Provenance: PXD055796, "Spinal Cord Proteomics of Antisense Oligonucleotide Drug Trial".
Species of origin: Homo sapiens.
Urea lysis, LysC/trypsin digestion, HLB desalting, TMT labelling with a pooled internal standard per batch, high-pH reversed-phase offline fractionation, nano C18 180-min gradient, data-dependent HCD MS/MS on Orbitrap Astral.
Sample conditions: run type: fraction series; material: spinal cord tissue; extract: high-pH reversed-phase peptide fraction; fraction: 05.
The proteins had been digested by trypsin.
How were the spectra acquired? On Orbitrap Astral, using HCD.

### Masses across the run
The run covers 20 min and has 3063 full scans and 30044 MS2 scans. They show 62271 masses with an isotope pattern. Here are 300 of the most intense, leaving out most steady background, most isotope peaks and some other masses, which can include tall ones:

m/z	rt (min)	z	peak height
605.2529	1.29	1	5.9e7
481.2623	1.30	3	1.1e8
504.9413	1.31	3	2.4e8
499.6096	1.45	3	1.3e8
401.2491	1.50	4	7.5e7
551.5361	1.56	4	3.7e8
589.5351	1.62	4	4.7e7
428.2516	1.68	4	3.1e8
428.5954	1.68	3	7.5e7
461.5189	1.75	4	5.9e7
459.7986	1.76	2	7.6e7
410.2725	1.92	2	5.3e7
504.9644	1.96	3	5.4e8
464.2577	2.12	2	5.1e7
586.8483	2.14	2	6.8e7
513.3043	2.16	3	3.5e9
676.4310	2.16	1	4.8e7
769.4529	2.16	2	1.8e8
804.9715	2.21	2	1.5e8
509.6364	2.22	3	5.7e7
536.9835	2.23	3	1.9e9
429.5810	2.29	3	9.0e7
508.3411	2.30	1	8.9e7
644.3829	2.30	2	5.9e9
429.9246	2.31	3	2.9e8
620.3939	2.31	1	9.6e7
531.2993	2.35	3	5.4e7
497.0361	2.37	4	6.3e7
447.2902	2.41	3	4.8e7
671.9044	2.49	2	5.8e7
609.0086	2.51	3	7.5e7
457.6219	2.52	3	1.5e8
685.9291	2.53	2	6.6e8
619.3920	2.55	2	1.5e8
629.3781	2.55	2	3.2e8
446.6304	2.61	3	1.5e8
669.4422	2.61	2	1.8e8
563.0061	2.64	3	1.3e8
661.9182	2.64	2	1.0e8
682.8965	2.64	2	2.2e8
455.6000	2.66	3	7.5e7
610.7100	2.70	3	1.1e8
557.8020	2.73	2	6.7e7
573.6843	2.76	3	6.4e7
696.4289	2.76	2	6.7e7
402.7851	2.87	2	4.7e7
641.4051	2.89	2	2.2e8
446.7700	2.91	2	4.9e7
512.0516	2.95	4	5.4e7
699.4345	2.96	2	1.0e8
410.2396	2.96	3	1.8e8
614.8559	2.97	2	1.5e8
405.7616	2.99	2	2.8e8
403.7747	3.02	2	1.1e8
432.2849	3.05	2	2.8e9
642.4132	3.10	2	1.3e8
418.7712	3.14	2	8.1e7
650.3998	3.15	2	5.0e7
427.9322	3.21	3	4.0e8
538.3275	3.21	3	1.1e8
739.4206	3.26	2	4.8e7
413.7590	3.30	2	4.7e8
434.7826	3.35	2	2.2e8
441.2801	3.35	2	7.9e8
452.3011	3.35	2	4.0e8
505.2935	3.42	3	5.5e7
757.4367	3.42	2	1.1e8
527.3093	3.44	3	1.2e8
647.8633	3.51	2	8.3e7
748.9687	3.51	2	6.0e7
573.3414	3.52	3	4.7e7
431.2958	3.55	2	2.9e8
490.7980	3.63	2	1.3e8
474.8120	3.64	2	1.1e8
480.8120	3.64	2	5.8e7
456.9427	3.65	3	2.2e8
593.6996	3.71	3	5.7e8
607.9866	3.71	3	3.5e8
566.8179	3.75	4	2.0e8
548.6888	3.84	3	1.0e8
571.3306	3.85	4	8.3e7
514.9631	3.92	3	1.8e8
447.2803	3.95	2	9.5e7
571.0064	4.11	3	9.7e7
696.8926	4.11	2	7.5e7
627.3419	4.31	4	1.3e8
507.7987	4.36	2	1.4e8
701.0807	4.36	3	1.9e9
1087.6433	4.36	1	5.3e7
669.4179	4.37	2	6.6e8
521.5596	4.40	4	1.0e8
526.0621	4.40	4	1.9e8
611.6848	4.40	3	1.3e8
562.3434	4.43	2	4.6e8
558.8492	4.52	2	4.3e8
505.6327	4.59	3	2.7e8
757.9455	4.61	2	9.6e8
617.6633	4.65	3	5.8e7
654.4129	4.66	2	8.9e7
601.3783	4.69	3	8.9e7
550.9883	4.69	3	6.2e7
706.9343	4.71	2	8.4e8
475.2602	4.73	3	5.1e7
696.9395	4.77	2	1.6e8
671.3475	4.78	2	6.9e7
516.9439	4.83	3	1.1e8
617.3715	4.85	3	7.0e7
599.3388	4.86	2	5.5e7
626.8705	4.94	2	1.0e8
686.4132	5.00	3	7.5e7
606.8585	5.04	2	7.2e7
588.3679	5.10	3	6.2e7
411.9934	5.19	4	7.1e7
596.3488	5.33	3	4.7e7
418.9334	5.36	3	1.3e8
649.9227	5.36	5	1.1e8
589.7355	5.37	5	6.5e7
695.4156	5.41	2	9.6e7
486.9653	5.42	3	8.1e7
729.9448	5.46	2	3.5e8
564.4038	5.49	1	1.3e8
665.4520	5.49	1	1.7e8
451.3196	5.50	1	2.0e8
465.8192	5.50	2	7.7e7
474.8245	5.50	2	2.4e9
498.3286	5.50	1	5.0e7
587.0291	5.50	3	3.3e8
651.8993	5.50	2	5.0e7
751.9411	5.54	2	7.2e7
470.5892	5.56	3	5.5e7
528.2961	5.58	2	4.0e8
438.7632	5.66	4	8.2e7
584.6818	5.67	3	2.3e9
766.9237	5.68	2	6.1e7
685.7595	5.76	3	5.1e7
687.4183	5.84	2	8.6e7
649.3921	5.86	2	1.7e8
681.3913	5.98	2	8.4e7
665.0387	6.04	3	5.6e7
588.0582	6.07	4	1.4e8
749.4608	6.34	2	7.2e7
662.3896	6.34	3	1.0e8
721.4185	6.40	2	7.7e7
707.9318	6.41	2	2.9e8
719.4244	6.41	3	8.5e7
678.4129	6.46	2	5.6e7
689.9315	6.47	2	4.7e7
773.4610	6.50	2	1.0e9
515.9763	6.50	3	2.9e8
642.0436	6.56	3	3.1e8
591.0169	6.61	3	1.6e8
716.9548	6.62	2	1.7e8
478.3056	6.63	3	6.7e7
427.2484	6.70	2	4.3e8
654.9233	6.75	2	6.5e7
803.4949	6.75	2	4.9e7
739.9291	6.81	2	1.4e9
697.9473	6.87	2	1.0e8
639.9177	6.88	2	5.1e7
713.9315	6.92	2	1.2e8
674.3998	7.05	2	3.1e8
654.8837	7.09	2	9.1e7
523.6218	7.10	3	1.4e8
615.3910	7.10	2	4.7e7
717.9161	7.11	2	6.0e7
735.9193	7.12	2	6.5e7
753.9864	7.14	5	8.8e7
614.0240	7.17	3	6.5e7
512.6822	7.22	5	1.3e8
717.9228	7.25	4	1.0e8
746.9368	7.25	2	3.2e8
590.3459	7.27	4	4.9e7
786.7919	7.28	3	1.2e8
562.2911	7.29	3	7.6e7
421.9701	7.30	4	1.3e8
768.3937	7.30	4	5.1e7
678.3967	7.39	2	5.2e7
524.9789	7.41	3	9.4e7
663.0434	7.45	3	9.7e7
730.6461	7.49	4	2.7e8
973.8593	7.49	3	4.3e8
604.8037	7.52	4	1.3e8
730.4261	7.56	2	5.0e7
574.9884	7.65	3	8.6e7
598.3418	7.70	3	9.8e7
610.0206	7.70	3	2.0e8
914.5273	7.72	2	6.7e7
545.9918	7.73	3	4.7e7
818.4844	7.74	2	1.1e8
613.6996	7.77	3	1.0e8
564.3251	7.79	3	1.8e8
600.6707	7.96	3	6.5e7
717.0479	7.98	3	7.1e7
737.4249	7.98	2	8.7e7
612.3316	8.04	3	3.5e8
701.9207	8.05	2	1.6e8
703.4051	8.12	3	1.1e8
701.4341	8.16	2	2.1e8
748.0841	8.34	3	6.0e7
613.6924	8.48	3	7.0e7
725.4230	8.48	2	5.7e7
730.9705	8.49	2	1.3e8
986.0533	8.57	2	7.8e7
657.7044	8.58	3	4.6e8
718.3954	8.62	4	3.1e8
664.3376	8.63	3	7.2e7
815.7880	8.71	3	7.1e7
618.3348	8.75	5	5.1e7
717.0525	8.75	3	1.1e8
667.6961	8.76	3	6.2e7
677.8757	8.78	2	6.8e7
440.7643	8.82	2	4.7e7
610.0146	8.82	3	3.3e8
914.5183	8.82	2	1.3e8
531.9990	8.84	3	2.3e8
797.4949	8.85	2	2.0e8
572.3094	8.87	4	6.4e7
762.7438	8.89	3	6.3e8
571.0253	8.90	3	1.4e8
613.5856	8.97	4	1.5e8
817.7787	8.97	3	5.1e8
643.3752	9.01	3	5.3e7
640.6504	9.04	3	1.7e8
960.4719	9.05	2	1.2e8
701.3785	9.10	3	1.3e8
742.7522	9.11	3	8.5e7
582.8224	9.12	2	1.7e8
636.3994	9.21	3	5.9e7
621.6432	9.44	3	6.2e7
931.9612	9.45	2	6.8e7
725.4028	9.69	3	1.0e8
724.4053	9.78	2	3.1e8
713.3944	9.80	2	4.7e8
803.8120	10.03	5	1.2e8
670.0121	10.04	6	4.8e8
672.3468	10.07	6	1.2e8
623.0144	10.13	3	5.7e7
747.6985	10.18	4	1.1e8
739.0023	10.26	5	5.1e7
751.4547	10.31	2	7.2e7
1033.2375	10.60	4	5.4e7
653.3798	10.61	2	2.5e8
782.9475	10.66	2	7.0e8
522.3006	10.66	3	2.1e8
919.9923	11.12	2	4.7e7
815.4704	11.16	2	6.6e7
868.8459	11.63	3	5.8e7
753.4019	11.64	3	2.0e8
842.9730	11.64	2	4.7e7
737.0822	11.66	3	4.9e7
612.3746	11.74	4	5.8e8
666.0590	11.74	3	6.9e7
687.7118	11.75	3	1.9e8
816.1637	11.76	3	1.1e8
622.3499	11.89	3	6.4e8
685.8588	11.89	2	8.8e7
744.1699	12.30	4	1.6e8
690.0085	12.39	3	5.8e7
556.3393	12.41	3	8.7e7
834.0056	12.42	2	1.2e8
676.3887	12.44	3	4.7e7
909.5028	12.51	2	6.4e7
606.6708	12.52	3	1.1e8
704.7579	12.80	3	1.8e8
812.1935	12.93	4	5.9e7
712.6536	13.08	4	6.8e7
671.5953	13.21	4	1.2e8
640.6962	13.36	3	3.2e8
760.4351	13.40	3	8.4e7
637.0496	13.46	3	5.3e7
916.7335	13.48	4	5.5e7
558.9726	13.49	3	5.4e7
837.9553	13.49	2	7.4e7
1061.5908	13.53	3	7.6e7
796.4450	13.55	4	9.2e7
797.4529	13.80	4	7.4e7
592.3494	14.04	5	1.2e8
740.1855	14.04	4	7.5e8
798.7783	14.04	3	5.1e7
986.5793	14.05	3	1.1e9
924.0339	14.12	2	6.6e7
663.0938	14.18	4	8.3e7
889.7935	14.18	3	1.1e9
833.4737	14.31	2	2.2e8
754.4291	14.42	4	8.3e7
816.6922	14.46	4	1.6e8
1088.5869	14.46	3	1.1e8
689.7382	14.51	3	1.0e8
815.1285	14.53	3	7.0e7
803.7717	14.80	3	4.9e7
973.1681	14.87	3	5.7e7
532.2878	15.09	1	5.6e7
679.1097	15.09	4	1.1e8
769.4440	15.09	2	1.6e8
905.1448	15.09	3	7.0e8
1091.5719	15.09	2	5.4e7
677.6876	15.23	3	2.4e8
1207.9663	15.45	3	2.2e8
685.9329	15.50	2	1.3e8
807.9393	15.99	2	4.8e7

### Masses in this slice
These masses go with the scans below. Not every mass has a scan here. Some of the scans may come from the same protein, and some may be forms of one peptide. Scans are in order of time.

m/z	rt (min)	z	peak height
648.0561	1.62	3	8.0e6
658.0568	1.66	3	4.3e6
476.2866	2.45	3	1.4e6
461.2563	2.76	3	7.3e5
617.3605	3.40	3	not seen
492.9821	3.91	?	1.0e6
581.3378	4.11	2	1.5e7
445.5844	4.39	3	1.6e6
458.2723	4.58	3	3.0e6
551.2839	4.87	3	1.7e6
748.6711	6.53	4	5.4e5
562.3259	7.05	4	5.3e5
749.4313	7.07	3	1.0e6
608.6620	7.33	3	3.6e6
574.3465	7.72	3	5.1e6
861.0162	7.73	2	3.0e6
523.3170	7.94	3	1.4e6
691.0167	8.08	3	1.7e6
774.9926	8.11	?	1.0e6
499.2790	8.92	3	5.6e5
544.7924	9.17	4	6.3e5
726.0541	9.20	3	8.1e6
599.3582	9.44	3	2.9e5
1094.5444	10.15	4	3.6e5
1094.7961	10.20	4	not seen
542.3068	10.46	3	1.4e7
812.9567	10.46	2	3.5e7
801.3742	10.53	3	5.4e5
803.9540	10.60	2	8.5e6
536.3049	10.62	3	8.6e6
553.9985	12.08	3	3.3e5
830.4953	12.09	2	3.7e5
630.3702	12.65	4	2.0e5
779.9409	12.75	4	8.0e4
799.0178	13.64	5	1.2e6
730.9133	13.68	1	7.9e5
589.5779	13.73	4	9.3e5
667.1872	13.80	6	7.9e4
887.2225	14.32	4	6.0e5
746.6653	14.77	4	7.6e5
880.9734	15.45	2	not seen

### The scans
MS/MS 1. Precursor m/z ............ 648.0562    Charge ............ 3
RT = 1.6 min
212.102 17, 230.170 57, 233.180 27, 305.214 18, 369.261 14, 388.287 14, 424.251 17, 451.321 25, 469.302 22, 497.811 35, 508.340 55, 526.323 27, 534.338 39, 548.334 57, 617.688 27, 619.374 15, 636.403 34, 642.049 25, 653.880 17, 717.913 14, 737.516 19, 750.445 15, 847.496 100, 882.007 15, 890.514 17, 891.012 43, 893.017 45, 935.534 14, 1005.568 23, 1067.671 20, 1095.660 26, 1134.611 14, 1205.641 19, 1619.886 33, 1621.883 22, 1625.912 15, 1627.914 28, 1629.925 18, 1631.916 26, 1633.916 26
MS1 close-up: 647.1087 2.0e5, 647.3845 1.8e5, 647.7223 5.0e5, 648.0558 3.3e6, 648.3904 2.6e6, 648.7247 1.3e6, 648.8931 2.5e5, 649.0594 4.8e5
Annotated peaks:
y1 +K(tmtpro): 451.32
y2 +G: 508.34
y3 +Q: 636.40
y4 +N: 750.45
y5 +P: 847.50
y5²⁺: 424.25
y7 +GT: 1005.57
y8 +E: 1134.61
y9 +A: 1205.64
b1 +(tmtpro)-K(tmtpro): 737.52
b1²⁺: 369.26
b3²⁺ +AE: 469.30
b4²⁺ +G: 497.81
b5 +T: 1095.66
b5²⁺: 548.33
b7²⁺ +PN: 653.88
b8²⁺ +Q: 717.91
y3-NH3: 619.37
a5: 1067.67
precursor-H2O³⁺: 642.05
int PN: 212.10
whole tag: 305.21
Candidate peptides:
1. (tmtpro)-K(tmtpro)AEGTPNQGK(tmtpro) [0.99]
From: Ribosome-binding protein 1 (RRBP1, Q9P2E9)

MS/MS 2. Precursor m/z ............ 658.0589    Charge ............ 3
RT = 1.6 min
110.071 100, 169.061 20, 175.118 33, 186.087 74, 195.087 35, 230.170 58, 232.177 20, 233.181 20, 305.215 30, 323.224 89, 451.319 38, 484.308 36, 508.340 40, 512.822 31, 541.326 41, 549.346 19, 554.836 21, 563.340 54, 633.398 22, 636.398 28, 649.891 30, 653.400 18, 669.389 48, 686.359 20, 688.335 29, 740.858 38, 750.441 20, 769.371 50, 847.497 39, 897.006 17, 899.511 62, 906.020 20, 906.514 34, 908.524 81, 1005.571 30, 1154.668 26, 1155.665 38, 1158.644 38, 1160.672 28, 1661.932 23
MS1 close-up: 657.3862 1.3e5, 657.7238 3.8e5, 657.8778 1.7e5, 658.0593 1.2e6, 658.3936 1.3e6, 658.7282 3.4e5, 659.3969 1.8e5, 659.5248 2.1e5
Annotated peaks:
y1 +K(tmtpro): 451.32
y2 +G: 508.34
y3 +Q: 636.40
y4 +N: 750.44
y5 +P: 847.50
y7 +GT: 1005.57
b3²⁺ +(tmtpro)-K(tmtpro)TE: 484.31
b4²⁺ +G: 512.82
b5²⁺ +T: 563.34
whole tag: 305.22
Candidate peptides:
1. (tmtpro)-K(tmtpro)TEGTPNQGK(tmtpro) [0.99]
From: Ribosome-binding protein 1 (RRBP1, Q9P2E9)

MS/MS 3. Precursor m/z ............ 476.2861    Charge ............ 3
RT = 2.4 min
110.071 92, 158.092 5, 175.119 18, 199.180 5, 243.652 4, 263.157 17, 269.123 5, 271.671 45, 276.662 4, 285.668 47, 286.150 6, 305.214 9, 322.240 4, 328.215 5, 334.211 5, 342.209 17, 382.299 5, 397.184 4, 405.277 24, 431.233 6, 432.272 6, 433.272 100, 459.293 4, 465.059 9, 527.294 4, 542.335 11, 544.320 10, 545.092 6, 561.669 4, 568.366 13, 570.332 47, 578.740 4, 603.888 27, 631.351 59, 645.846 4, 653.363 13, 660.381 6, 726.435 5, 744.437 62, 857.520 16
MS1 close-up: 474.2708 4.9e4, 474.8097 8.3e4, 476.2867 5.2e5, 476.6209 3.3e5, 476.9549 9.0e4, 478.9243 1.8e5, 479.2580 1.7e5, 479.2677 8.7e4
Annotated peaks:
y1 +R: 175.12
y3 +QQ: 431.23
y4 +L: 544.32
y5 +S: 631.35
y6 +L: 744.44
y7 +L: 857.52
b1 +(tmtpro)-Q: 433.27
b2 +H: 570.33
b2²⁺: 285.67
b3²⁺ +L: 342.21
y1-NH3: 158.09
y2-NH3: 286.15
y4-NH3: 527.29
b2-H2O²⁺: 276.66
a1: 405.28
a2: 542.34
imm. H: 110.07
whole tag: 305.21
Candidate peptides:
1. (tmtpro)-QHLLSLQQR [0.99]
From: YLP motif-containing protein 1 (YLPM1, P49750)

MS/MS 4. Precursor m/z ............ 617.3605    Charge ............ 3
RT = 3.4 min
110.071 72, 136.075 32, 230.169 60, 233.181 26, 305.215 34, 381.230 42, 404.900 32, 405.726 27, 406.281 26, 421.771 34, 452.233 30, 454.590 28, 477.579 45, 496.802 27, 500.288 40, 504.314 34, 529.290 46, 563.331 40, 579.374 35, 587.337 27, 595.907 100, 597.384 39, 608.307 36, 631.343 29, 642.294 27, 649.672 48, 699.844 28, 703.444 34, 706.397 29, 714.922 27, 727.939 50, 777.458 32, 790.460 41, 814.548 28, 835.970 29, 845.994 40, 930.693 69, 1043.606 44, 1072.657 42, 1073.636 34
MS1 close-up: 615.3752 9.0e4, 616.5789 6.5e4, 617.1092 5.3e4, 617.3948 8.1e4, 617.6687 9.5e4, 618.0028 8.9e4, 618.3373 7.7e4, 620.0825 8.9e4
Annotated peaks: none
Candidate peptides: unassigned

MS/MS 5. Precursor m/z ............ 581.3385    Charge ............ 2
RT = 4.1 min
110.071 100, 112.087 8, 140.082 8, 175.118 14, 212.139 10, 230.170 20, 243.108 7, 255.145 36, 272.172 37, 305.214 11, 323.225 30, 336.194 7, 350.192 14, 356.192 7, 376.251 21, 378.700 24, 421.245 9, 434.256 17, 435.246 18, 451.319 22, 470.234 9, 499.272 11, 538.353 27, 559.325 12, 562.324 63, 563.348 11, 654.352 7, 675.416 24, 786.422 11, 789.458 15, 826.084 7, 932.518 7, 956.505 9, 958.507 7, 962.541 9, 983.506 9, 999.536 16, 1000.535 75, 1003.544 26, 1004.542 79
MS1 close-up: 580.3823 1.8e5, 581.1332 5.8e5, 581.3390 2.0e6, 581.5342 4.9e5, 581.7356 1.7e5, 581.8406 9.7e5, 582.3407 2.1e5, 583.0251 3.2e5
Annotated peaks:
y1 +R: 175.12
y2 +P: 272.17
y6: 786.42
b1 +(tmtpro)-A: 376.25
b2 +W: 562.32
b3 +I: 675.42
b4 +N: 789.46
y2-NH3: 255.15
y3-NH3: 356.19
y4-NH3: 470.23
imm. R-NH3: 112.09
whole tag: 305.21
Candidate peptides:
1. (tmtpro)-AWINTPR [0.99]
From: Peroxiredoxin-2 (PRDX2, P32119) (or a close relative)

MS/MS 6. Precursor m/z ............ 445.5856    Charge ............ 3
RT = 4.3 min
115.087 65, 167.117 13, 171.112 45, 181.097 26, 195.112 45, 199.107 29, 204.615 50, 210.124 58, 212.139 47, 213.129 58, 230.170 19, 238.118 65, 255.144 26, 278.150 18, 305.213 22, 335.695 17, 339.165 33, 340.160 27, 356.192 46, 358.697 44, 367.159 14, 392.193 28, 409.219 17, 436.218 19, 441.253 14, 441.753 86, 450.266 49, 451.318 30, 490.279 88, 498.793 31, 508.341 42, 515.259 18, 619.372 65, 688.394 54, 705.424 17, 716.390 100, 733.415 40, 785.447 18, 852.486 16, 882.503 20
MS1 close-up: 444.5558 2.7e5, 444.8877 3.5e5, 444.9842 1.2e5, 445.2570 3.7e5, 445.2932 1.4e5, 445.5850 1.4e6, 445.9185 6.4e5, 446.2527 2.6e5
Annotated peaks:
y3²⁺ +EGR: 181.10
y7: 716.39
y7²⁺: 358.70
b3 +(tmtpro)-VSQ: 619.37
b6-H2O²⁺: 450.27
whole tag: 305.21
Candidate peptides:
1. (tmtpro)-VSQARAGEGR [0.30]
2. another sequence or form [0.70]
From: Ubiquitin carboxyl-terminal hydrolase 31 (USP31, Q70CQ4), if the peptide is right

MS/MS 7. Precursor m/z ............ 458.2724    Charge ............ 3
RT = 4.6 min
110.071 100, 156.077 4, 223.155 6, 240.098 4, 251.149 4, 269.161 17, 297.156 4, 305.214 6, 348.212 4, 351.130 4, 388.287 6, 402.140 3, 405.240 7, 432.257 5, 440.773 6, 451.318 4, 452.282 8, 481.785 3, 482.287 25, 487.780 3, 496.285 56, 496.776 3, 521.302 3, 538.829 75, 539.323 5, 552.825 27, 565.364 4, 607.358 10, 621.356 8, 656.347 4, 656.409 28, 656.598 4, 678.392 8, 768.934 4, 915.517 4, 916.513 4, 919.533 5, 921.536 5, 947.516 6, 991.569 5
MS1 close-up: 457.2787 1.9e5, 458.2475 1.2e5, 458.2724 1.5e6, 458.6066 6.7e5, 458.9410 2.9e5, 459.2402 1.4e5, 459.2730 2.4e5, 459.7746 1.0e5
Annotated peaks:
y2 +HI: 269.16
y6: 678.39
y8 +SR: 921.54
b1 +(tmtpro)-F: 452.28
b2 +S: 539.32
b3²⁺ +R: 348.21
b5²⁺ +PA: 432.26
b6 +Q: 991.57
b6²⁺: 496.29
b7²⁺ +L: 552.83
b8²⁺ +H: 621.36
y2-H2O: 251.15
b2-H2O: 521.30
b6-NH3²⁺: 487.78
int PAQ: 297.16
imm. H: 110.07
whole tag: 305.21
Candidate peptides:
1. (tmtpro)-FSRPAQLHI [0.99]
From: Ubiquitin-like modifier-activating enzyme 1 (UBA1, P22314)

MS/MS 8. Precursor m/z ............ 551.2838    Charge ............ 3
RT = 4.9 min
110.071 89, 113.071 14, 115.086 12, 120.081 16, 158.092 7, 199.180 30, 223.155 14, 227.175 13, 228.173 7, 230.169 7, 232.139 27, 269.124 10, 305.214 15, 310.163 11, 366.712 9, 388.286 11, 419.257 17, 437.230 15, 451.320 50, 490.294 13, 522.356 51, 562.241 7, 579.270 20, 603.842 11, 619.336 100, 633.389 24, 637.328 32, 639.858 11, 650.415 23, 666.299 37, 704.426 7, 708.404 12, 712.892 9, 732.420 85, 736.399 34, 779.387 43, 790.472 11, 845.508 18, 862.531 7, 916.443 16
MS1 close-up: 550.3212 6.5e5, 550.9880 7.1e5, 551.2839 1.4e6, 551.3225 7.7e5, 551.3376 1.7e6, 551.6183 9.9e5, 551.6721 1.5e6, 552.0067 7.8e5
Annotated peaks:
y4: 579.27
y5 +S: 666.30
y6 +L: 779.39
y7 +H: 916.44
b1 +(tmtpro)-N: 419.26
b3 +MS: 637.33
b4 +V: 736.40
b5²⁺ +H: 437.23
y1-NH3: 158.09
y4-NH3: 562.24
a4: 708.40
imm. H: 110.07
imm. F: 120.08
whole tag: 305.21
Candidate peptides:
1. (tmtpro)-NMSVHLSPC(cam)FR [0.99]
From: Small ribosomal subunit protein uS17 (RPS11, P62280)

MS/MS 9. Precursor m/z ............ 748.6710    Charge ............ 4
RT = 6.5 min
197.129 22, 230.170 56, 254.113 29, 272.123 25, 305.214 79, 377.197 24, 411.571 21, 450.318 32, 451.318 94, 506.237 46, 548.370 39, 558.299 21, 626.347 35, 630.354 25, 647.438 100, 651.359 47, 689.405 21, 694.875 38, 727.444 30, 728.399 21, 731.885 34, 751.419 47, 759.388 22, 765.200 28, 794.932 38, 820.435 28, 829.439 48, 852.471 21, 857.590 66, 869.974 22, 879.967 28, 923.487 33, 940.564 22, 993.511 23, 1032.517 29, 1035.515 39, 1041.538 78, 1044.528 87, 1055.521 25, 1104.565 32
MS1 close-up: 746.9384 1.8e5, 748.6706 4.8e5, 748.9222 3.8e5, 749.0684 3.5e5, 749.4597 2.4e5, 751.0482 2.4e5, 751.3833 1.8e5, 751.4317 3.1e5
Annotated peaks:
y1 +K(tmtpro): 451.32
y3 +PV: 647.44
y5 +PL: 857.59
b10²⁺: 651.36
b11²⁺ +S: 694.88
b12²⁺ +L: 751.42
b13²⁺ +S: 794.93
b7-NH3: 940.56
b14-H2O²⁺: 829.44
b15-H2O²⁺: 879.97
b16-H2O²⁺: 923.49
int SPS-H2O: 254.11
int SPS: 272.12
whole tag: 305.21
Candidate peptides:
1. (tmtpro)-GRPALASQESSLSSTSPSSPLPVK(tmtpro) [0.90]
From: Ubiquitin carboxyl-terminal hydrolase 31 (USP31, Q70CQ4)

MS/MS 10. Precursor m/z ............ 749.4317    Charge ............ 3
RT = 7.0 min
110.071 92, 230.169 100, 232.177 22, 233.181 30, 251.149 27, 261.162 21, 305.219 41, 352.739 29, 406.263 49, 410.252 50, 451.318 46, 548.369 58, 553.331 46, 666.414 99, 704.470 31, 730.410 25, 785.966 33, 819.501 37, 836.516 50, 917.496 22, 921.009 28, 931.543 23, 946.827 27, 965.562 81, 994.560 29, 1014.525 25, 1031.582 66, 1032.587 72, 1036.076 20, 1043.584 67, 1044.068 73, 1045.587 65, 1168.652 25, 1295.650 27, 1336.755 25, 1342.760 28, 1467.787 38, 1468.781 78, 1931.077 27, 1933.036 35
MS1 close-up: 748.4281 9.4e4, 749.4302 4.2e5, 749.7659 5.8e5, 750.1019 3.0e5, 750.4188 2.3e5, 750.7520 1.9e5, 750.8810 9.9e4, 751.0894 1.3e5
Annotated peaks:
y1 +K(tmtpro): 451.32
y2 +P: 548.37
y3 +R: 704.47
y3²⁺: 352.74
y4 +D: 819.50
y4²⁺: 410.25
y6 +PD: 1031.58
y7 +H: 1168.65
y10 +GEL: 1467.79
y13²⁺ +FII: 921.01
b1 +(tmtpro)-T: 406.26
b2 +F: 553.33
b3 +I: 666.41
b5 +IG: 836.52
b6 +E: 965.56
y5-NH3: 917.50
int LH: 251.15
int FI: 261.16
imm. H: 110.07
y6 iso1: 1032.59
Candidate peptides:
1. (tmtpro)-TFIIGELHPDDRPK(tmtpro) [0.99]
From: Cytochrome b5 (CYB5A, P00167)

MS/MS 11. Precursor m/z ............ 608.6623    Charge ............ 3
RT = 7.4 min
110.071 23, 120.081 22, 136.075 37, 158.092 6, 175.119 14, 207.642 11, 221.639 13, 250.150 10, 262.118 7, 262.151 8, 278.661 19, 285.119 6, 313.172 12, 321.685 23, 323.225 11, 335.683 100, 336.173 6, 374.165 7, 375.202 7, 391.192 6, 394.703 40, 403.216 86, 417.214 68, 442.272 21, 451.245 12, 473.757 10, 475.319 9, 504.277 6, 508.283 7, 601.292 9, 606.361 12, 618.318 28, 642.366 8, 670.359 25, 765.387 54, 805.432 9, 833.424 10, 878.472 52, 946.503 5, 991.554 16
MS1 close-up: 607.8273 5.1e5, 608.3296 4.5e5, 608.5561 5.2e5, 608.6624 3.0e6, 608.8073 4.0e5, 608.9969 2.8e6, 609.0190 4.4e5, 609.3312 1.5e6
Annotated peaks:
y1 +R: 175.12
y3 +SE: 391.19
y4 +L: 504.28
y5 +N: 618.32
y6 +F: 765.39
y7 +L: 878.47
y8 +L: 991.55
b1 +(tmtpro)-H: 442.27
b1²⁺: 221.64
b2²⁺ +G: 250.15
b3²⁺ +G: 278.66
b4 +N: 670.36
b4²⁺: 335.68
b5 +Y: 833.42
b5²⁺: 417.21
b6 +L: 946.50
b6²⁺: 473.76
y1-NH3: 158.09
y3-NH3: 374.17
y5-NH3: 601.29
a4: 642.37
int FN: 262.12
int LFN: 375.20
imm. H: 110.07
imm. F: 120.08
imm. Y: 136.08
Candidate peptides:
1. (tmtpro)-HGGNYLLFNLSER [0.99]
From: Tensin-1 (TNS1, Q9HBL0)

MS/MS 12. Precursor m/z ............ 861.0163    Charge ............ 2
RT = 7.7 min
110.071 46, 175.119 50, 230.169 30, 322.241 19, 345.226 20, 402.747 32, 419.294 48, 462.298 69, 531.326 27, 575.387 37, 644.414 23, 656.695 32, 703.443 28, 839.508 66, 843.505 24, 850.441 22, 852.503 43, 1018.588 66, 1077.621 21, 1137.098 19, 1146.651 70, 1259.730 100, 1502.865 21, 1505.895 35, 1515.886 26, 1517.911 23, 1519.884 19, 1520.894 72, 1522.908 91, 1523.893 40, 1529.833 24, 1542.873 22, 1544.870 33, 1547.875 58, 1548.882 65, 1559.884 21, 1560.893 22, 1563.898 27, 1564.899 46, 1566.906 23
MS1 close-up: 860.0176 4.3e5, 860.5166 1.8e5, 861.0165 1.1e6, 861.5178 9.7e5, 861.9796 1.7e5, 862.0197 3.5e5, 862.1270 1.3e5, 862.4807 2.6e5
Annotated peaks:
y1 +R: 175.12
y3 +GL: 345.23
y5 +VS: 531.33
y6 +L: 644.41
y10: 1018.59
y11 +Q: 1146.65
y12 +L: 1259.73
b1 +(tmtpro)-R(cit): 462.30
b2 +L: 575.39
b3 +Q: 703.44
b7: 1077.62
precursor-NH3²⁺: 852.50
Candidate peptides:
1. (tmtpro)-R(cit)LQTSSVLVSGLR [0.90]
From: Ubiquitin-like modifier-activating enzyme 1 (UBA1, P22314)

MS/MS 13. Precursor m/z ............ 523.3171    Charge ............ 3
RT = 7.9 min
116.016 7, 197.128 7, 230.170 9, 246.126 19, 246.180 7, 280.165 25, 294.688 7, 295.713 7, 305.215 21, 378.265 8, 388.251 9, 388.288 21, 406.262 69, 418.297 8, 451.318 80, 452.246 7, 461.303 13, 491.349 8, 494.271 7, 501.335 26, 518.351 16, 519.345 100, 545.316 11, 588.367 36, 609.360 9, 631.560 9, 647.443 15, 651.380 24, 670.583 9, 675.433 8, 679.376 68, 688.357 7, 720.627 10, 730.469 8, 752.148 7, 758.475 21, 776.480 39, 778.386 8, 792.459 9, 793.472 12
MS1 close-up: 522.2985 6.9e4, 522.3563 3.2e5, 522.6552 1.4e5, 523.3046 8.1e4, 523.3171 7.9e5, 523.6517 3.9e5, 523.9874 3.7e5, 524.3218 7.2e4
Annotated peaks:
y1 +K(tmtpro): 451.32
y3 +T(-h2o)I: 647.44
y4 +E: 776.48
b1 +(tmtpro)-T: 406.26
b2 +I: 519.35
b3 +C(cam): 679.38
b4 +I: 792.46
y4-H2O: 758.48
b2-H2O: 501.34
a1: 378.27
a2: 491.35
a3: 651.38
int T(-h2o)I: 197.13
whole tag: 305.22
Candidate peptides:
1. (tmtpro)-TIC(cam)IET(-h2o)IK(tmtpro) [0.85]
2. another sequence or form [0.15]
From: Fibrillin-1 (FBN1, P35555)

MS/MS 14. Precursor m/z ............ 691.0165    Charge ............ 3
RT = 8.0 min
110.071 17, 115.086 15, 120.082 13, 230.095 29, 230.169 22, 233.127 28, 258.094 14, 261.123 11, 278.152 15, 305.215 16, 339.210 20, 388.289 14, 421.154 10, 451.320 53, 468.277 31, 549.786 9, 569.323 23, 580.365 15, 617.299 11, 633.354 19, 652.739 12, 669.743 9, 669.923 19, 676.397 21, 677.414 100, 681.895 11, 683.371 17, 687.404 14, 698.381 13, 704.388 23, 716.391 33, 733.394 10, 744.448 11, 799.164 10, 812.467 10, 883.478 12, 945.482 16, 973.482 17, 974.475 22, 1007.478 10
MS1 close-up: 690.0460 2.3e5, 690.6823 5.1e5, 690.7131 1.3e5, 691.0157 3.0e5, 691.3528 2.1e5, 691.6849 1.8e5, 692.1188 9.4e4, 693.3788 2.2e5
Annotated peaks:
y1 +K(tmtpro): 451.32
y2 +E: 580.37
y3 +P: 677.41
y3²⁺: 339.21
b1 +(tmtpro)-Y: 468.28
b2 +T: 569.32
b3 +F: 716.39
b5 +PC(cam): 973.48
b3-H2O: 698.38
a5: 945.48
int PY-CO: 233.13
int PY: 261.12
int C(cam)PY: 421.15
imm. F: 120.08
whole tag: 305.22
Candidate peptides:
1. (tmtpro)-YTFPC(cam)PYC(cam)PEK(tmtpro) via the M+1 peak [0.99]
From: E3 ubiquitin-protein ligase RNF114 (RNF114, Q9Y508)

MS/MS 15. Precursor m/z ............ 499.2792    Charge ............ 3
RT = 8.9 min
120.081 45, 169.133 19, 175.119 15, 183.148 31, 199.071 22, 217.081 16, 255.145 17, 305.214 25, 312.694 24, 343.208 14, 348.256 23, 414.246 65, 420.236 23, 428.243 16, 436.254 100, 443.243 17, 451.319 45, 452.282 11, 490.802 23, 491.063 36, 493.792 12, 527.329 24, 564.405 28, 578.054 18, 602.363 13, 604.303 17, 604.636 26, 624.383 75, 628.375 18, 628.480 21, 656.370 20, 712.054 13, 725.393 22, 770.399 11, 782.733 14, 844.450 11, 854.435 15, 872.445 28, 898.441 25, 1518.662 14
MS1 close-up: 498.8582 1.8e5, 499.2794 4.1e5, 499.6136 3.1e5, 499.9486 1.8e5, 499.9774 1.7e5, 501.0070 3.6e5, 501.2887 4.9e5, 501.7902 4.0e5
Annotated peaks:
y1 +R: 175.12
y3 +AP: 343.21
y4 +A: 414.25
y5 +L: 527.33
y6 +P: 624.38
y6²⁺: 312.69
b1 +(tmtpro)-F: 452.28
b3 +GF: 656.37
b5 +SE: 872.45
y2-NH3: 255.15
b4-H2O: 725.39
b5-H2O: 854.44
a3: 628.38
a5: 844.45
imm. F: 120.08
whole tag: 305.21
Candidate peptides:
1. (tmtpro)-FGFSEPLAAPR [0.99]
From: Ubiquitin-like modifier-activating enzyme 1 (UBA1, P22314)

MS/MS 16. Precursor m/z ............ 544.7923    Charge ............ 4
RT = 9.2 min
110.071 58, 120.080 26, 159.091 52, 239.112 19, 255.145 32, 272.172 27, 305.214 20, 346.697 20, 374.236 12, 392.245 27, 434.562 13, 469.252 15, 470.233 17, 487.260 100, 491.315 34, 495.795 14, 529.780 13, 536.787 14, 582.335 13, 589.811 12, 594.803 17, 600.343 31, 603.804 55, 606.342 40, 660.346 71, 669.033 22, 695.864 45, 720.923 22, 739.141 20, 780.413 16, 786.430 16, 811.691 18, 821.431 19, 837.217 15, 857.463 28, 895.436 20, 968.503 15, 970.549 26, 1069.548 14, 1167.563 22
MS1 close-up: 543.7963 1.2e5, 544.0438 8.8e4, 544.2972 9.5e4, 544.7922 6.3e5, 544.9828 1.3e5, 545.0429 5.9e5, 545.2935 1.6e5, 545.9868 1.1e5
Annotated peaks:
y2 +PR: 272.17
y4 +NT: 487.26
y5 +I: 600.34
y6 +W: 786.43
y7 +A: 857.46
y8 +L: 970.55
b1 +(tmtpro)-S: 392.25
b2 +V: 491.32
b3 +D: 606.34
b5 +SQ: 821.43
b6 +F: 968.50
b7 +T: 1069.55
b8²⁺ +H: 603.80
b9²⁺ +L: 660.35
b10²⁺ +A: 695.86
y2-NH3: 255.15
y4-H2O: 469.25
y4-NH3: 470.23
y5-H2O: 582.34
b8-H2O²⁺: 594.80
int TH: 239.11
imm. H: 110.07
imm. F: 120.08
imm. W: 159.09
whole tag: 305.21
Candidate peptides:
1. (tmtpro)-SVDSQFTHLAWINTPR [0.99]
From: Peroxiredoxin-2 (PRDX2, P32119) (or a close relative)

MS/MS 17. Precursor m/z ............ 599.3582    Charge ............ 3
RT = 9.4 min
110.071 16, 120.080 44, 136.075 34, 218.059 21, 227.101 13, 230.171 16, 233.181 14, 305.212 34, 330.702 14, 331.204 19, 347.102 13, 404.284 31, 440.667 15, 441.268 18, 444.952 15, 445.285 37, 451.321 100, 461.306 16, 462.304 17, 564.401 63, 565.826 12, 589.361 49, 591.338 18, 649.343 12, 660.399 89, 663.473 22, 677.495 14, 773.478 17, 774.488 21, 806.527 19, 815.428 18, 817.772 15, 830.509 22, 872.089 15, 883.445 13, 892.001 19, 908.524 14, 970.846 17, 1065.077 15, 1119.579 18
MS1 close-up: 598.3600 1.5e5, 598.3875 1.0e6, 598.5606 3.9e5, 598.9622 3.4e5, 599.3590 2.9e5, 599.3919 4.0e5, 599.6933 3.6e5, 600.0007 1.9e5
Annotated peaks:
y1 +K(tmtpro): 451.32
y2 +L: 564.40
y3 +L: 677.50
y4 +E: 806.53
b1 +(tmtpro)-V: 404.28
b2 +G: 461.31
b4 +AG: 589.36
b5 +A: 660.40
b6 +I: 773.48
b7 +G: 830.51
b9 +C(cam)E: 1119.58
int GC(cam): 218.06
int GC(cam)E: 347.10
whole tag: 305.21
Candidate peptides:
1. (tmtpro)-VGAGAIGC(cam)ELLK(tmtpro) [0.99]
From: Ubiquitin-like modifier-activating enzyme 1 (UBA1, P22314) (or a close relative)

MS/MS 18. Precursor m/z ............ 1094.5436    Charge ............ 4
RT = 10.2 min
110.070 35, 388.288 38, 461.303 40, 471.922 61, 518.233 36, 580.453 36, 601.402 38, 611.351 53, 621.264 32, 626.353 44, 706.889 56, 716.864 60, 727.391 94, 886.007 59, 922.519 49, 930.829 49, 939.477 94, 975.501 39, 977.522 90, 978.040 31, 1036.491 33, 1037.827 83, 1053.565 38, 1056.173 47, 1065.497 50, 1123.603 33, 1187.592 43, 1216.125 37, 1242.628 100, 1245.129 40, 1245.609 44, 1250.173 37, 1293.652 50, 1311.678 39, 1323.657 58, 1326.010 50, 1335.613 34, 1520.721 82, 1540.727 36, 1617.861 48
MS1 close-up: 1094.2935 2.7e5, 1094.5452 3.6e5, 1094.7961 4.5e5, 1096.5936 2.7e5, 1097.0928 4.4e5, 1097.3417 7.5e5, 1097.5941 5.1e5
Annotated peaks:
y2 +C(cam)K(tmtpro): 611.35
y7: 1242.63
y14²⁺: 1187.59
b3 +(tmtpro)-TGY: 626.35
b4 +T: 727.39
b6 +PD: 939.48
b10: 1311.68
y11-NH3²⁺: 977.52
b10-H2O: 1293.65
b12-H2O: 1540.73
int APK(tmtpro): 601.40
Candidate peptides:
1. (tmtpro)-TGYTPDITGTSC(cam)VDLNEC(cam)NQAPK(tmtpro)PC(cam)NFIC(cam)K(tmtpro) via the M+2 peak [0.50]
2. (tmtpro)-TGYTPDITGTSC(cam)VDLN(deam)EC(cam)NQAPK(tmtpro)PC(cam)NFIC(cam)K(tmtpro) via the M+1 peak [0.05]
3. another sequence or form [0.45]
The 1 Da shift has two readings: isotope or deamidation.
From: Fibrillin-1 (FBN1, P35555), if the peptide is right

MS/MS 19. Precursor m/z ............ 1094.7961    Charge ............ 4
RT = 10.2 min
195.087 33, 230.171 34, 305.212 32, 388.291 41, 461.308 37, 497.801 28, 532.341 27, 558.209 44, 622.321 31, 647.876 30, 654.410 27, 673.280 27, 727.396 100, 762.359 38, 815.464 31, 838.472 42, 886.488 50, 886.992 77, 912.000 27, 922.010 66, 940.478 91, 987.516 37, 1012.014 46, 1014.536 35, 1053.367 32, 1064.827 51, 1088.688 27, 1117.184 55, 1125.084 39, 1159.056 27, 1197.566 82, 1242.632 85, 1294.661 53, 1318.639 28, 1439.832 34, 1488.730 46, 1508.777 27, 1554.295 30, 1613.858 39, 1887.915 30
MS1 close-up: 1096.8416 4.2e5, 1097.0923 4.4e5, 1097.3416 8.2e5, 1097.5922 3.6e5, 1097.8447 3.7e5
Annotated peaks:
y7: 1242.63
y9²⁺ +PK(tmtpro): 886.49
y10²⁺ +A: 922.01
b4: 727.40
whole tag: 305.21
y9²⁺ iso1: 886.99
Candidate peptides:
1. (tmtpro)-TGYTPDITGTSC(cam)VDLNEC(cam)NQAPK(tmtpro)PC(cam)NFIC(cam)K(tmtpro) via the M+3 peak [0.60]
2. another sequence or form [0.40]
From: Fibrillin-1 (FBN1, P35555), if the peptide is right

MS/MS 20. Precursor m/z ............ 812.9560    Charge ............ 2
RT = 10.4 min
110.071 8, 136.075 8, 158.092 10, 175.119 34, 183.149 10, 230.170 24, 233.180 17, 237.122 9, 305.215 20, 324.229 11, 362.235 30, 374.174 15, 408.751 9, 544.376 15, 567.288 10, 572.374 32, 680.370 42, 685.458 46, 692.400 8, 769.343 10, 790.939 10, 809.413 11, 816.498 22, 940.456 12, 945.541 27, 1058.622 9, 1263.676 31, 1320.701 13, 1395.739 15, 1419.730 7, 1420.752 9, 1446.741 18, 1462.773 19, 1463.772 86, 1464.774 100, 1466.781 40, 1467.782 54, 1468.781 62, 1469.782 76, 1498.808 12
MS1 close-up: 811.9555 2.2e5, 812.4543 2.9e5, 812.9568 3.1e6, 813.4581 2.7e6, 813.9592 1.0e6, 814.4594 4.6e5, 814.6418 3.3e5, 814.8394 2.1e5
Annotated peaks:
y1 +R: 175.12
y4 +QTY: 567.29
y5 +L: 680.37
y6 +E: 809.41
y7 +M: 940.46
y10 +PIL: 1263.68
b1 +(tmtpro)-G: 362.24
b3 +PI: 572.37
b4 +L: 685.46
b5 +M: 816.50
b6 +E: 945.54
b7 +L: 1058.62
y1-NH3: 158.09
a3: 544.38
int PIL: 324.23
int LME: 374.17
imm. Y: 136.08
whole tag: 305.22
Candidate peptides:
1. (tmtpro)-GPILMELQTYR [0.99]
From: Pyruvate dehydrogenase E1 component subunit alpha, somatic form, mitochondrial (PDHA1, P08559) (or a close relative)

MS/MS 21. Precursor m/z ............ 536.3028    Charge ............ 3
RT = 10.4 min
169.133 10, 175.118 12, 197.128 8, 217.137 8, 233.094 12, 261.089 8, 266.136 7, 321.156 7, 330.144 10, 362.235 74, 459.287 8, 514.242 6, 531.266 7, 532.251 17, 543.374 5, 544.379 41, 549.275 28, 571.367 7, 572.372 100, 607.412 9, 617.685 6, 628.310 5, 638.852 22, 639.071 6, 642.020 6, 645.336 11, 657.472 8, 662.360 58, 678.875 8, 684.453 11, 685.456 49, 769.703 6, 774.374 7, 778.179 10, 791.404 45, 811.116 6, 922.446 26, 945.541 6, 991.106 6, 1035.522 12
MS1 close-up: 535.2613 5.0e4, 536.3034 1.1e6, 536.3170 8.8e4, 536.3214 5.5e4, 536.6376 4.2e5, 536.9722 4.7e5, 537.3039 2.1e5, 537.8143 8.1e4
Against scan 20, the neutral mass is about 18.01 Da lighter. Recurring here: that scan's b1, b3, b4, b6 and y1. Moved by the same mass: that scan's y4 to 549.28, y5 to 662.36, y6 to 791.40, y7 to 922.45.
Annotated peaks:
y1 +R: 175.12
y4 +QT(-h2o)Y: 549.28
y5 +L: 662.36
y6 +E: 791.40
y7 +M: 922.45
y8 +L: 1035.52
b1 +(tmtpro)-G: 362.24
b2 +P: 459.29
b3 +I: 572.37
b4 +L: 685.46
b6 +ME: 945.54
y2-NH3: 321.16
y4-H2O: 531.27
y4-NH3: 532.25
y4-H2O²⁺: 266.14
y5-NH3: 645.34
y6-NH3: 774.37
a3: 544.38
int ME-CO: 233.09
int ME: 261.09
Candidate peptides:
1. (tmtpro)-GPILMELQT(-h2o)YR [0.85]
2. another sequence or form [0.15]
From: Pyruvate dehydrogenase E1 component subunit alpha, somatic form, mitochondrial (PDHA1, P08559) (or a close relative)

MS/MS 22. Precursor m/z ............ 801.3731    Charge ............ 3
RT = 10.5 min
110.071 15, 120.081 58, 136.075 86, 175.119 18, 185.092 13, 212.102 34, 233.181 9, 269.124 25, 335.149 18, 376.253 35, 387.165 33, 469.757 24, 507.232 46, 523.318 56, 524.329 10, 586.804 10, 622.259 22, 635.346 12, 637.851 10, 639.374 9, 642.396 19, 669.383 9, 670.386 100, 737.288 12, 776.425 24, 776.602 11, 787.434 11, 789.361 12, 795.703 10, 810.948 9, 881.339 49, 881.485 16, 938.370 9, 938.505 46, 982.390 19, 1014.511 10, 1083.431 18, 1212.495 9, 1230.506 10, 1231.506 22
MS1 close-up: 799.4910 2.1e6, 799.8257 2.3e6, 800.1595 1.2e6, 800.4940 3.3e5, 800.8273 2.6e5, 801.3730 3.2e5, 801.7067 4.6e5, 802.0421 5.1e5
Annotated peaks:
y1 +R: 175.12
y2 +C(cam): 335.15
y4 +AT: 507.23
y5 +D: 622.26
y6 +D: 737.29
y8 +GS: 881.34
y9 +T: 982.39
y10 +T: 1083.43
y11 +F: 1230.51
b1 +(tmtpro)-A: 376.25
b2 +F: 523.32
b3 +F: 670.39
b5 +PN: 881.49
b6 +G: 938.51
y11-H2O: 1212.50
a3: 642.40
precursor-NH3³⁺: 795.70
int PN: 212.10
int PNG: 269.12
imm. F: 120.08
imm. Y: 136.08
Candidate peptides:
1. (tmtpro)-AFFPNGYAFTTGSDDATC(cam)R [0.99]
From: Guanine nucleotide-binding protein G(I)/G(S)/G(T) subunit beta-2 (GNB2, P62879)

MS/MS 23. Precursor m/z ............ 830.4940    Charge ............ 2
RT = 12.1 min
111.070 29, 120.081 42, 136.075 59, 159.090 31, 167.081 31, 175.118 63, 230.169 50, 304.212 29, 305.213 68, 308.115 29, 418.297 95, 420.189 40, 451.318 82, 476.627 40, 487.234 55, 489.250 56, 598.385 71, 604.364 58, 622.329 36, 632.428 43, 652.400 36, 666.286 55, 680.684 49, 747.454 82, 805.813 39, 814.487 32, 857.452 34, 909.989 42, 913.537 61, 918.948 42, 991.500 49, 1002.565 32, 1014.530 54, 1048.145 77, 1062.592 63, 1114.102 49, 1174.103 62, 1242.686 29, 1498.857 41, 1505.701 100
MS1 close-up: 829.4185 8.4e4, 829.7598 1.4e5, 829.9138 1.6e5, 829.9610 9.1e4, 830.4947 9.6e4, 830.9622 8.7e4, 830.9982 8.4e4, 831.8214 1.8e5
Annotated peaks:
y1 +K(tmtpro): 451.32
y2 +F: 598.39
y8: 1242.69
b1 +(tmtpro)-L: 418.30
b3 +IT: 632.43
b4 +D: 747.45
b7 +ISD: 1062.59
imm. F: 120.08
whole tag: 305.21
Candidate peptides:
1. (tmtpro)-LITDISDFK(tmtpro) [0.99]
From: Kynurenine--oxoglutarate transaminase 1 (KYAT1, Q16773)

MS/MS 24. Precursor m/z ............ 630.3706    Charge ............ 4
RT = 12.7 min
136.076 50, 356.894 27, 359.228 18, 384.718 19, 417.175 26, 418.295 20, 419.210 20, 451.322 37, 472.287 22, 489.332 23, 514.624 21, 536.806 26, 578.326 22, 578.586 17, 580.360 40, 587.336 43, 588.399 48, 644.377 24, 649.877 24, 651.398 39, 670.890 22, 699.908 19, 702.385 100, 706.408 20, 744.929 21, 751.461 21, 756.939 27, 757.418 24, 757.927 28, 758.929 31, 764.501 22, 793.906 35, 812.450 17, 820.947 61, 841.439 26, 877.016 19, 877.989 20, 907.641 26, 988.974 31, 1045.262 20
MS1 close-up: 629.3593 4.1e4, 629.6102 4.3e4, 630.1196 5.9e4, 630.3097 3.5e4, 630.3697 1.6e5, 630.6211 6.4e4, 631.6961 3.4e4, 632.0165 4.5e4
Annotated peaks:
y1 +K(tmtpro): 451.32
y2 +E: 580.36
y3 +A: 651.40
b5²⁺: 472.29
b6²⁺ +E: 536.81
b7²⁺ +T: 587.34
b11²⁺: 820.95
b7-H2O²⁺: 578.33
b11-NH3²⁺: 812.45
Candidate peptides:
1. (tmtpro)-FLLHQETLPEQLLAEK(tmtpro) via the M+1 peak [0.90]
From: Nuclear pore complex protein Nup133 (NUP133, Q8WUM0)

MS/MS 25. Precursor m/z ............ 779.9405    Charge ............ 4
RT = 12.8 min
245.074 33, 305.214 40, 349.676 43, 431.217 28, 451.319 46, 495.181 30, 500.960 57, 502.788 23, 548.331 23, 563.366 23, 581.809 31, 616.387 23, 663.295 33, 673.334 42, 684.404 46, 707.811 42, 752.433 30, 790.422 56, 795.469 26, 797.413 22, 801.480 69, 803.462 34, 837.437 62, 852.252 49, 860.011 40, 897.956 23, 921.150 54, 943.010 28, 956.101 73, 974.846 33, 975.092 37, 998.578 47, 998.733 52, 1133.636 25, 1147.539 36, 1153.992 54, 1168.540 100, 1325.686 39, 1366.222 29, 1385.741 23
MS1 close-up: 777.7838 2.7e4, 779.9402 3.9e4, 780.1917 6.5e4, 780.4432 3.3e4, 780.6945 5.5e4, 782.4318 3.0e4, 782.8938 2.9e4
Annotated peaks:
y1 +K(tmtpro): 451.32
y4 +ALC(cam): 795.47
y10²⁺: 752.43
b13²⁺: 943.01
whole tag: 305.21
Candidate peptides:
1. (tmtpro)-LFEDQLALEHLDRPQLVALC(cam)K(tmtpro) [0.90]
From: LETM1 domain-containing protein LETM2, mitochondrial (LETM2, Q2VYF4)

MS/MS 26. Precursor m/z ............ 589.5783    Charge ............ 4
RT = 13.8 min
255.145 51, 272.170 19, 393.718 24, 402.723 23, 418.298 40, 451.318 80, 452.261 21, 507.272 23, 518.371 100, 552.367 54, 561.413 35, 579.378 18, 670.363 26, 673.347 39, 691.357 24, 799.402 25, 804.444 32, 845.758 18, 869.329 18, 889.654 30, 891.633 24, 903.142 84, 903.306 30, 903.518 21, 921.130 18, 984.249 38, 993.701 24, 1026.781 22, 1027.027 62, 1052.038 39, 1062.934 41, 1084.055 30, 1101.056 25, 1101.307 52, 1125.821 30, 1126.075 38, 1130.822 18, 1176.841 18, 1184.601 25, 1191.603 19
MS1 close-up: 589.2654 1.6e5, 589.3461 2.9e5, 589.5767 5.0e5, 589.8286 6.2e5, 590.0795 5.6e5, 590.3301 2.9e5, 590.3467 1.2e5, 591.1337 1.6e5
Annotated peaks:
y1 +K(tmtpro): 451.32
y2 +Q: 579.38
y8²⁺: 670.36
b2 +(tmtpro)-SD: 507.27
b4 +PS: 691.36
b5 +I: 804.44
b6 +V: 903.52
b4-H2O: 673.35
Candidate peptides:
1. (tmtpro)-SDPSIVLLLQC(cam)DMQK(tmtpro) [0.99]
From: Hippocalcin-like protein 4 (HPCAL4, Q9UM19)

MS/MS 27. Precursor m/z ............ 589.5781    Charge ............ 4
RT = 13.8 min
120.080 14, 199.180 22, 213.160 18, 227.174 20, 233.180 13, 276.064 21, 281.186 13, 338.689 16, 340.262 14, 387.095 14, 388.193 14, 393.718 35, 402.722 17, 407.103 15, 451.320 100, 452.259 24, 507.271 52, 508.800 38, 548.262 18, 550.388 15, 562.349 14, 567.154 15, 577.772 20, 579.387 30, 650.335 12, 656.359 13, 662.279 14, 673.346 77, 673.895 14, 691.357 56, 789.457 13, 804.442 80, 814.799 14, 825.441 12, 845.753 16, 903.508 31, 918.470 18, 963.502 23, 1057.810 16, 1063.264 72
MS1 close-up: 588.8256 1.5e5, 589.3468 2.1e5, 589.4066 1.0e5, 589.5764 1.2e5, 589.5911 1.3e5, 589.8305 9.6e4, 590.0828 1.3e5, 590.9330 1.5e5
Same precursor as scan 26 and at about the same time. The peaks in common include scan 26's b2, b4, b5, b6 and y1.
Annotated peaks:
y1 +K(tmtpro): 451.32
y4 +DMQ: 825.44
b2 +(tmtpro)-SD: 507.27
b4 +PS: 691.36
b5 +I: 804.44
b6 +V: 903.51
y2-NH3: 562.35
y6-H2O²⁺: 548.26
b4-H2O: 673.35
int LL-CO: 199.18
int IV: 213.16
int LL: 227.17
int C(cam)D: 276.06
int LLL: 340.26
int C(cam)DM: 407.10
Candidate peptides:
1. (tmtpro)-SDPSIVLLLQC(cam)DMQK(tmtpro) [0.99]
From: Hippocalcin-like protein 4 (HPCAL4, Q9UM19)

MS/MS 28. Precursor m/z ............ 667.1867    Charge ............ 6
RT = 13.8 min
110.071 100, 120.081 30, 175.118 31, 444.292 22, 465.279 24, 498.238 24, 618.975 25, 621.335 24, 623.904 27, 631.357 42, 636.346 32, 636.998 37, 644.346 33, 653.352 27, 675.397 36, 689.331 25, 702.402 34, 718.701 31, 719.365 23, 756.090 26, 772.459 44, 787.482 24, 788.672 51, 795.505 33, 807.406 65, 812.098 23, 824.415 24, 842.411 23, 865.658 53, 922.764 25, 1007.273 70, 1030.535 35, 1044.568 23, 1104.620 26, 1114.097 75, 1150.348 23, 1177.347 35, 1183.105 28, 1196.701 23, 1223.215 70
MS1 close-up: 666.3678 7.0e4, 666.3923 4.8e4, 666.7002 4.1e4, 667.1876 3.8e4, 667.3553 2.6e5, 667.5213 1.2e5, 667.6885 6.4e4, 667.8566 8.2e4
Annotated peaks:
y1 +R: 175.12
y4 +GVL: 444.29
y13²⁺: 702.40
b16³⁺: 718.70
imm. H: 110.07
imm. F: 120.08
Candidate peptides:
1. (tmtpro)-NETLDATHLAEFHQIEGVVADHGLTLGHLMGVLR [0.60]
2. (tmtpro)-SILSK(tmtpro)YDEELEGERPHSFRLEQGGTADGLR [0.15]
3. another sequence or form [0.25]
The evidence is split between these peptides.
From: Phenylalanine--tRNA ligase alpha subunit (FARSA, Q9Y285), if the peptide is right

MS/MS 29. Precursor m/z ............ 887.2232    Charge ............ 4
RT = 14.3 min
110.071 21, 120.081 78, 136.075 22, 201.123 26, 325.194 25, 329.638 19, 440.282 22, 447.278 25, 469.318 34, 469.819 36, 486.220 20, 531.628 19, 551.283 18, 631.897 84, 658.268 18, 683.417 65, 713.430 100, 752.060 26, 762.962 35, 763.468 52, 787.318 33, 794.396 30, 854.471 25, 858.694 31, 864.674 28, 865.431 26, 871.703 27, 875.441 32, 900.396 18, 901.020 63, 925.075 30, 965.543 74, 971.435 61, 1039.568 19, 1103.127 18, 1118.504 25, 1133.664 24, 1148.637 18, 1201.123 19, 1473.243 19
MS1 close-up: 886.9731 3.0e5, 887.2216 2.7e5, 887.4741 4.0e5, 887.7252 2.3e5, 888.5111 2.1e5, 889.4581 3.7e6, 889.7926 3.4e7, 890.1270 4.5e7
Annotated peaks:
y5: 658.27
y5²⁺: 329.64
y6 +E: 787.32
y7 +L: 900.40
y8 +A: 971.44
y8²⁺: 486.22
y9 +F: 1118.50
b3²⁺ +(tmtpro)-SLK(tmtpro): 469.32
b6²⁺ +PID: 631.90
b7²⁺ +Y: 713.43
b8²⁺ +V: 762.96
b10²⁺ +FE: 901.02
b11²⁺ +E: 965.54
b15-H2O²⁺: 1148.64
int SI: 201.12
imm. H: 110.07
imm. F: 120.08
imm. Y: 136.08
b3²⁺ iso1: 469.82
b8²⁺ iso1: 763.47
Candidate peptides:
1. (tmtpro)-SLK(tmtpro)PIDYVFEEPSISLFALEHC(cam)EGR via the M+1 peak [0.90]
From: Very large A-kinase anchor protein (CRYBG3, Q68DQ2)

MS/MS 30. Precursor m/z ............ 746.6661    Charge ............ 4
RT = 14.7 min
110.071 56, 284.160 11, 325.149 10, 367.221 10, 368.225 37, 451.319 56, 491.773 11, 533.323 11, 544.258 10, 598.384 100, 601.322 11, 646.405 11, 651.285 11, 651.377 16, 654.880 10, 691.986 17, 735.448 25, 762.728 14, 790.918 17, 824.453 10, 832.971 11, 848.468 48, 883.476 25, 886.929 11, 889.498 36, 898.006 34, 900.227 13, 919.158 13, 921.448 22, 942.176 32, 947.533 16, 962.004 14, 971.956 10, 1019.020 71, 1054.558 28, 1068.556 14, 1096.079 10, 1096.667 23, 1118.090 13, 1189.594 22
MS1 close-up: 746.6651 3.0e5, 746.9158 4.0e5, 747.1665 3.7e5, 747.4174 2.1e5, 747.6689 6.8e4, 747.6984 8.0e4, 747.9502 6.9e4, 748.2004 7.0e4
Annotated peaks:
y1 +K(tmtpro): 451.32
y2 +F: 598.38
y3 +H: 735.45
y3²⁺: 368.23
y13²⁺: 898.01
b2 +(tmtpro)-VE: 533.32
b3 +L: 646.41
b5 +SD: 848.47
b6 +V: 947.53
y13-NH3²⁺: 889.50
imm. H: 110.07
Candidate peptides:
1. (tmtpro)-VELSDVQNPAISITENVLHFK(tmtpro) plus a sodium ion in place of a proton (+21.982 Da), site not determined [0.40]
2. another sequence or form [0.60]
From: Very-long-chain (3R)-3-hydroxyacyl-CoA dehydratase 3 (HACD3, Q9P035), if the peptide is right

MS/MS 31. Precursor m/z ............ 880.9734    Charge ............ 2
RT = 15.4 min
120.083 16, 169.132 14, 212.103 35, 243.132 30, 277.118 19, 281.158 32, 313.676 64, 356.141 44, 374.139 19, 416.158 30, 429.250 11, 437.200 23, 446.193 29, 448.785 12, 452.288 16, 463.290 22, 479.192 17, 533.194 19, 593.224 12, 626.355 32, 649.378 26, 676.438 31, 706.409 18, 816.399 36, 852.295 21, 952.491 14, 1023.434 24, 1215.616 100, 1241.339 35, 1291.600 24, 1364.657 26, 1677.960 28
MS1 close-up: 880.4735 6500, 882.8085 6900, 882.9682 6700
Annotated peaks: none
Candidate peptides: unknown

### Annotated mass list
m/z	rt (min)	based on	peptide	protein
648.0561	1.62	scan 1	(tmtpro)-K(tmtpro)AEGTPNQGK(tmtpro)	RRBP1
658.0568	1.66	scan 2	(tmtpro)-K(tmtpro)TEGTPNQGK(tmtpro)	RRBP1
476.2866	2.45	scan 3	(tmtpro)-QHLLSLQQR	YLPM1
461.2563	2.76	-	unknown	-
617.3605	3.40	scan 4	unknown	-
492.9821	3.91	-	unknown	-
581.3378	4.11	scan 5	(tmtpro)-AWINTPR	PRDX2 (or a close relative)
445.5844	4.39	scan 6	(tmtpro)-VSQARAGEGR (only a guess)	USP31, if the peptide is right
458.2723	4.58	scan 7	(tmtpro)-FSRPAQLHI	UBA1
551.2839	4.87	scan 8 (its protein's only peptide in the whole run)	(tmtpro)-NMSVHLSPC(cam)FR	RPS11 (rests on one peptide)
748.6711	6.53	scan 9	(tmtpro)-GRPALASQESSLSSTSPSSPLPVK(tmtpro)	USP31
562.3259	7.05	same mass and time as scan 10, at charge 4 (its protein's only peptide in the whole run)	(tmtpro)-TFIIGELHPDDRPK(tmtpro)	CYB5A (rests on one peptide)
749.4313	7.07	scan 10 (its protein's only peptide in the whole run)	(tmtpro)-TFIIGELHPDDRPK(tmtpro)	CYB5A (rests on one peptide)
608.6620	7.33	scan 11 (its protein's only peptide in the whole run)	(tmtpro)-HGGNYLLFNLSER	TNS1 (rests on one peptide)
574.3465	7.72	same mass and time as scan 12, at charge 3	(tmtpro)-R(cit)LQTSSVLVSGLR	UBA1
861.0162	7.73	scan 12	(tmtpro)-R(cit)LQTSSVLVSGLR	UBA1
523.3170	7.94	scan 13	(tmtpro)-TIC(cam)IET(-h2o)IK(tmtpro)	FBN1
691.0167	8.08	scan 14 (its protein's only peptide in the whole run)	(tmtpro)-YTFPC(cam)PYC(cam)PEK(tmtpro) via the M+1 peak	RNF114 (rests on one peptide)
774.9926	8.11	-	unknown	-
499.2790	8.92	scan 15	(tmtpro)-FGFSEPLAAPR	UBA1
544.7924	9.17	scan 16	(tmtpro)-SVDSQFTHLAWINTPR	PRDX2 (or a close relative)
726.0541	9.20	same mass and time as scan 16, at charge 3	(tmtpro)-SVDSQFTHLAWINTPR	PRDX2 (or a close relative)
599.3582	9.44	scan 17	(tmtpro)-VGAGAIGC(cam)ELLK(tmtpro)	UBA1 (or a close relative)
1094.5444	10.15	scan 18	(tmtpro)-TGYTPDITGTSC(cam)VDLNEC(cam)NQAPK(tmtpro)PC(cam)NFIC(cam)K(tmtpro) via the M+2 peak (uncertain)	FBN1, if the peptide is right
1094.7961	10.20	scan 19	(tmtpro)-TGYTPDITGTSC(cam)VDLNEC(cam)NQAPK(tmtpro)PC(cam)NFIC(cam)K(tmtpro) via the M+3 peak (uncertain)	FBN1, if the peptide is right
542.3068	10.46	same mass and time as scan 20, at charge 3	(tmtpro)-GPILMELQTYR	PDHA1 (or a close relative)
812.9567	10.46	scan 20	(tmtpro)-GPILMELQTYR	PDHA1 (or a close relative)
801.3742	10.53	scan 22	(tmtpro)-AFFPNGYAFTTGSDDATC(cam)R	GNB2
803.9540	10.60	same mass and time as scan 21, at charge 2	(tmtpro)-GPILMELQT(-h2o)YR	PDHA1 (or a close relative)
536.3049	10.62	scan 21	(tmtpro)-GPILMELQT(-h2o)YR	PDHA1 (or a close relative)
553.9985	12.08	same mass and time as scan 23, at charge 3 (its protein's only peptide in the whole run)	(tmtpro)-LITDISDFK(tmtpro)	KYAT1 (rests on one peptide)
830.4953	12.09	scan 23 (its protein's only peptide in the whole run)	(tmtpro)-LITDISDFK(tmtpro)	KYAT1 (rests on one peptide)
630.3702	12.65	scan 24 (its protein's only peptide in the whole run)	(tmtpro)-FLLHQETLPEQLLAEK(tmtpro) via the M+1 peak	NUP133 (rests on one peptide)
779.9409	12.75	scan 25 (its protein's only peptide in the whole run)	(tmtpro)-LFEDQLALEHLDRPQLVALC(cam)K(tmtpro)	LETM2 (rests on one peptide)
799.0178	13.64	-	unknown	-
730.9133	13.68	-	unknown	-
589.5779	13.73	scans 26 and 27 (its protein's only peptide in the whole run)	(tmtpro)-SDPSIVLLLQC(cam)DMQK(tmtpro)	HPCAL4 (rests on one peptide)
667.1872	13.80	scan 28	(tmtpro)-NETLDATHLAEFHQIEGVVADHGLTLGHLMGVLR (uncertain)	FARSA, if the peptide is right
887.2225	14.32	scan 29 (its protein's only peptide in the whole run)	(tmtpro)-SLK(tmtpro)PIDYVFEEPSISLFALEHC(cam)EGR via the M+1 peak	CRYBG3 (rests on one peptide)
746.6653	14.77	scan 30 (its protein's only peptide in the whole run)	(tmtpro)-VELSDVQNPAISITENVLHFK(tmtpro), carrying a sodium ion in place of a proton (+21.982 Da) at an undetermined site (only a guess)	HACD3, if the peptide is right (rests on one peptide)
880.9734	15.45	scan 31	unknown	-

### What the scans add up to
- Scans 1 and 2: 2 peptides of Ribosome-binding protein 1 (RRBP1, Q9P2E9). These scans cover residues 221-240 of its 1410 residues.
- Scans 5 and 16: 2 peptides of Peroxiredoxin-2 (PRDX2, P32119). These scans cover residues 76-91 of its 198 residues. Each could also come from a close relative.
- Scans 7, 12, 15 and 17: 4 peptides of Ubiquitin-like modifier-activating enzyme 1 (UBA1, P22314). These scans cover residues 69-81, 323-331, 474-485 and 934-944 of its 1058 residues. 1 of the peptides could also come from a close relative.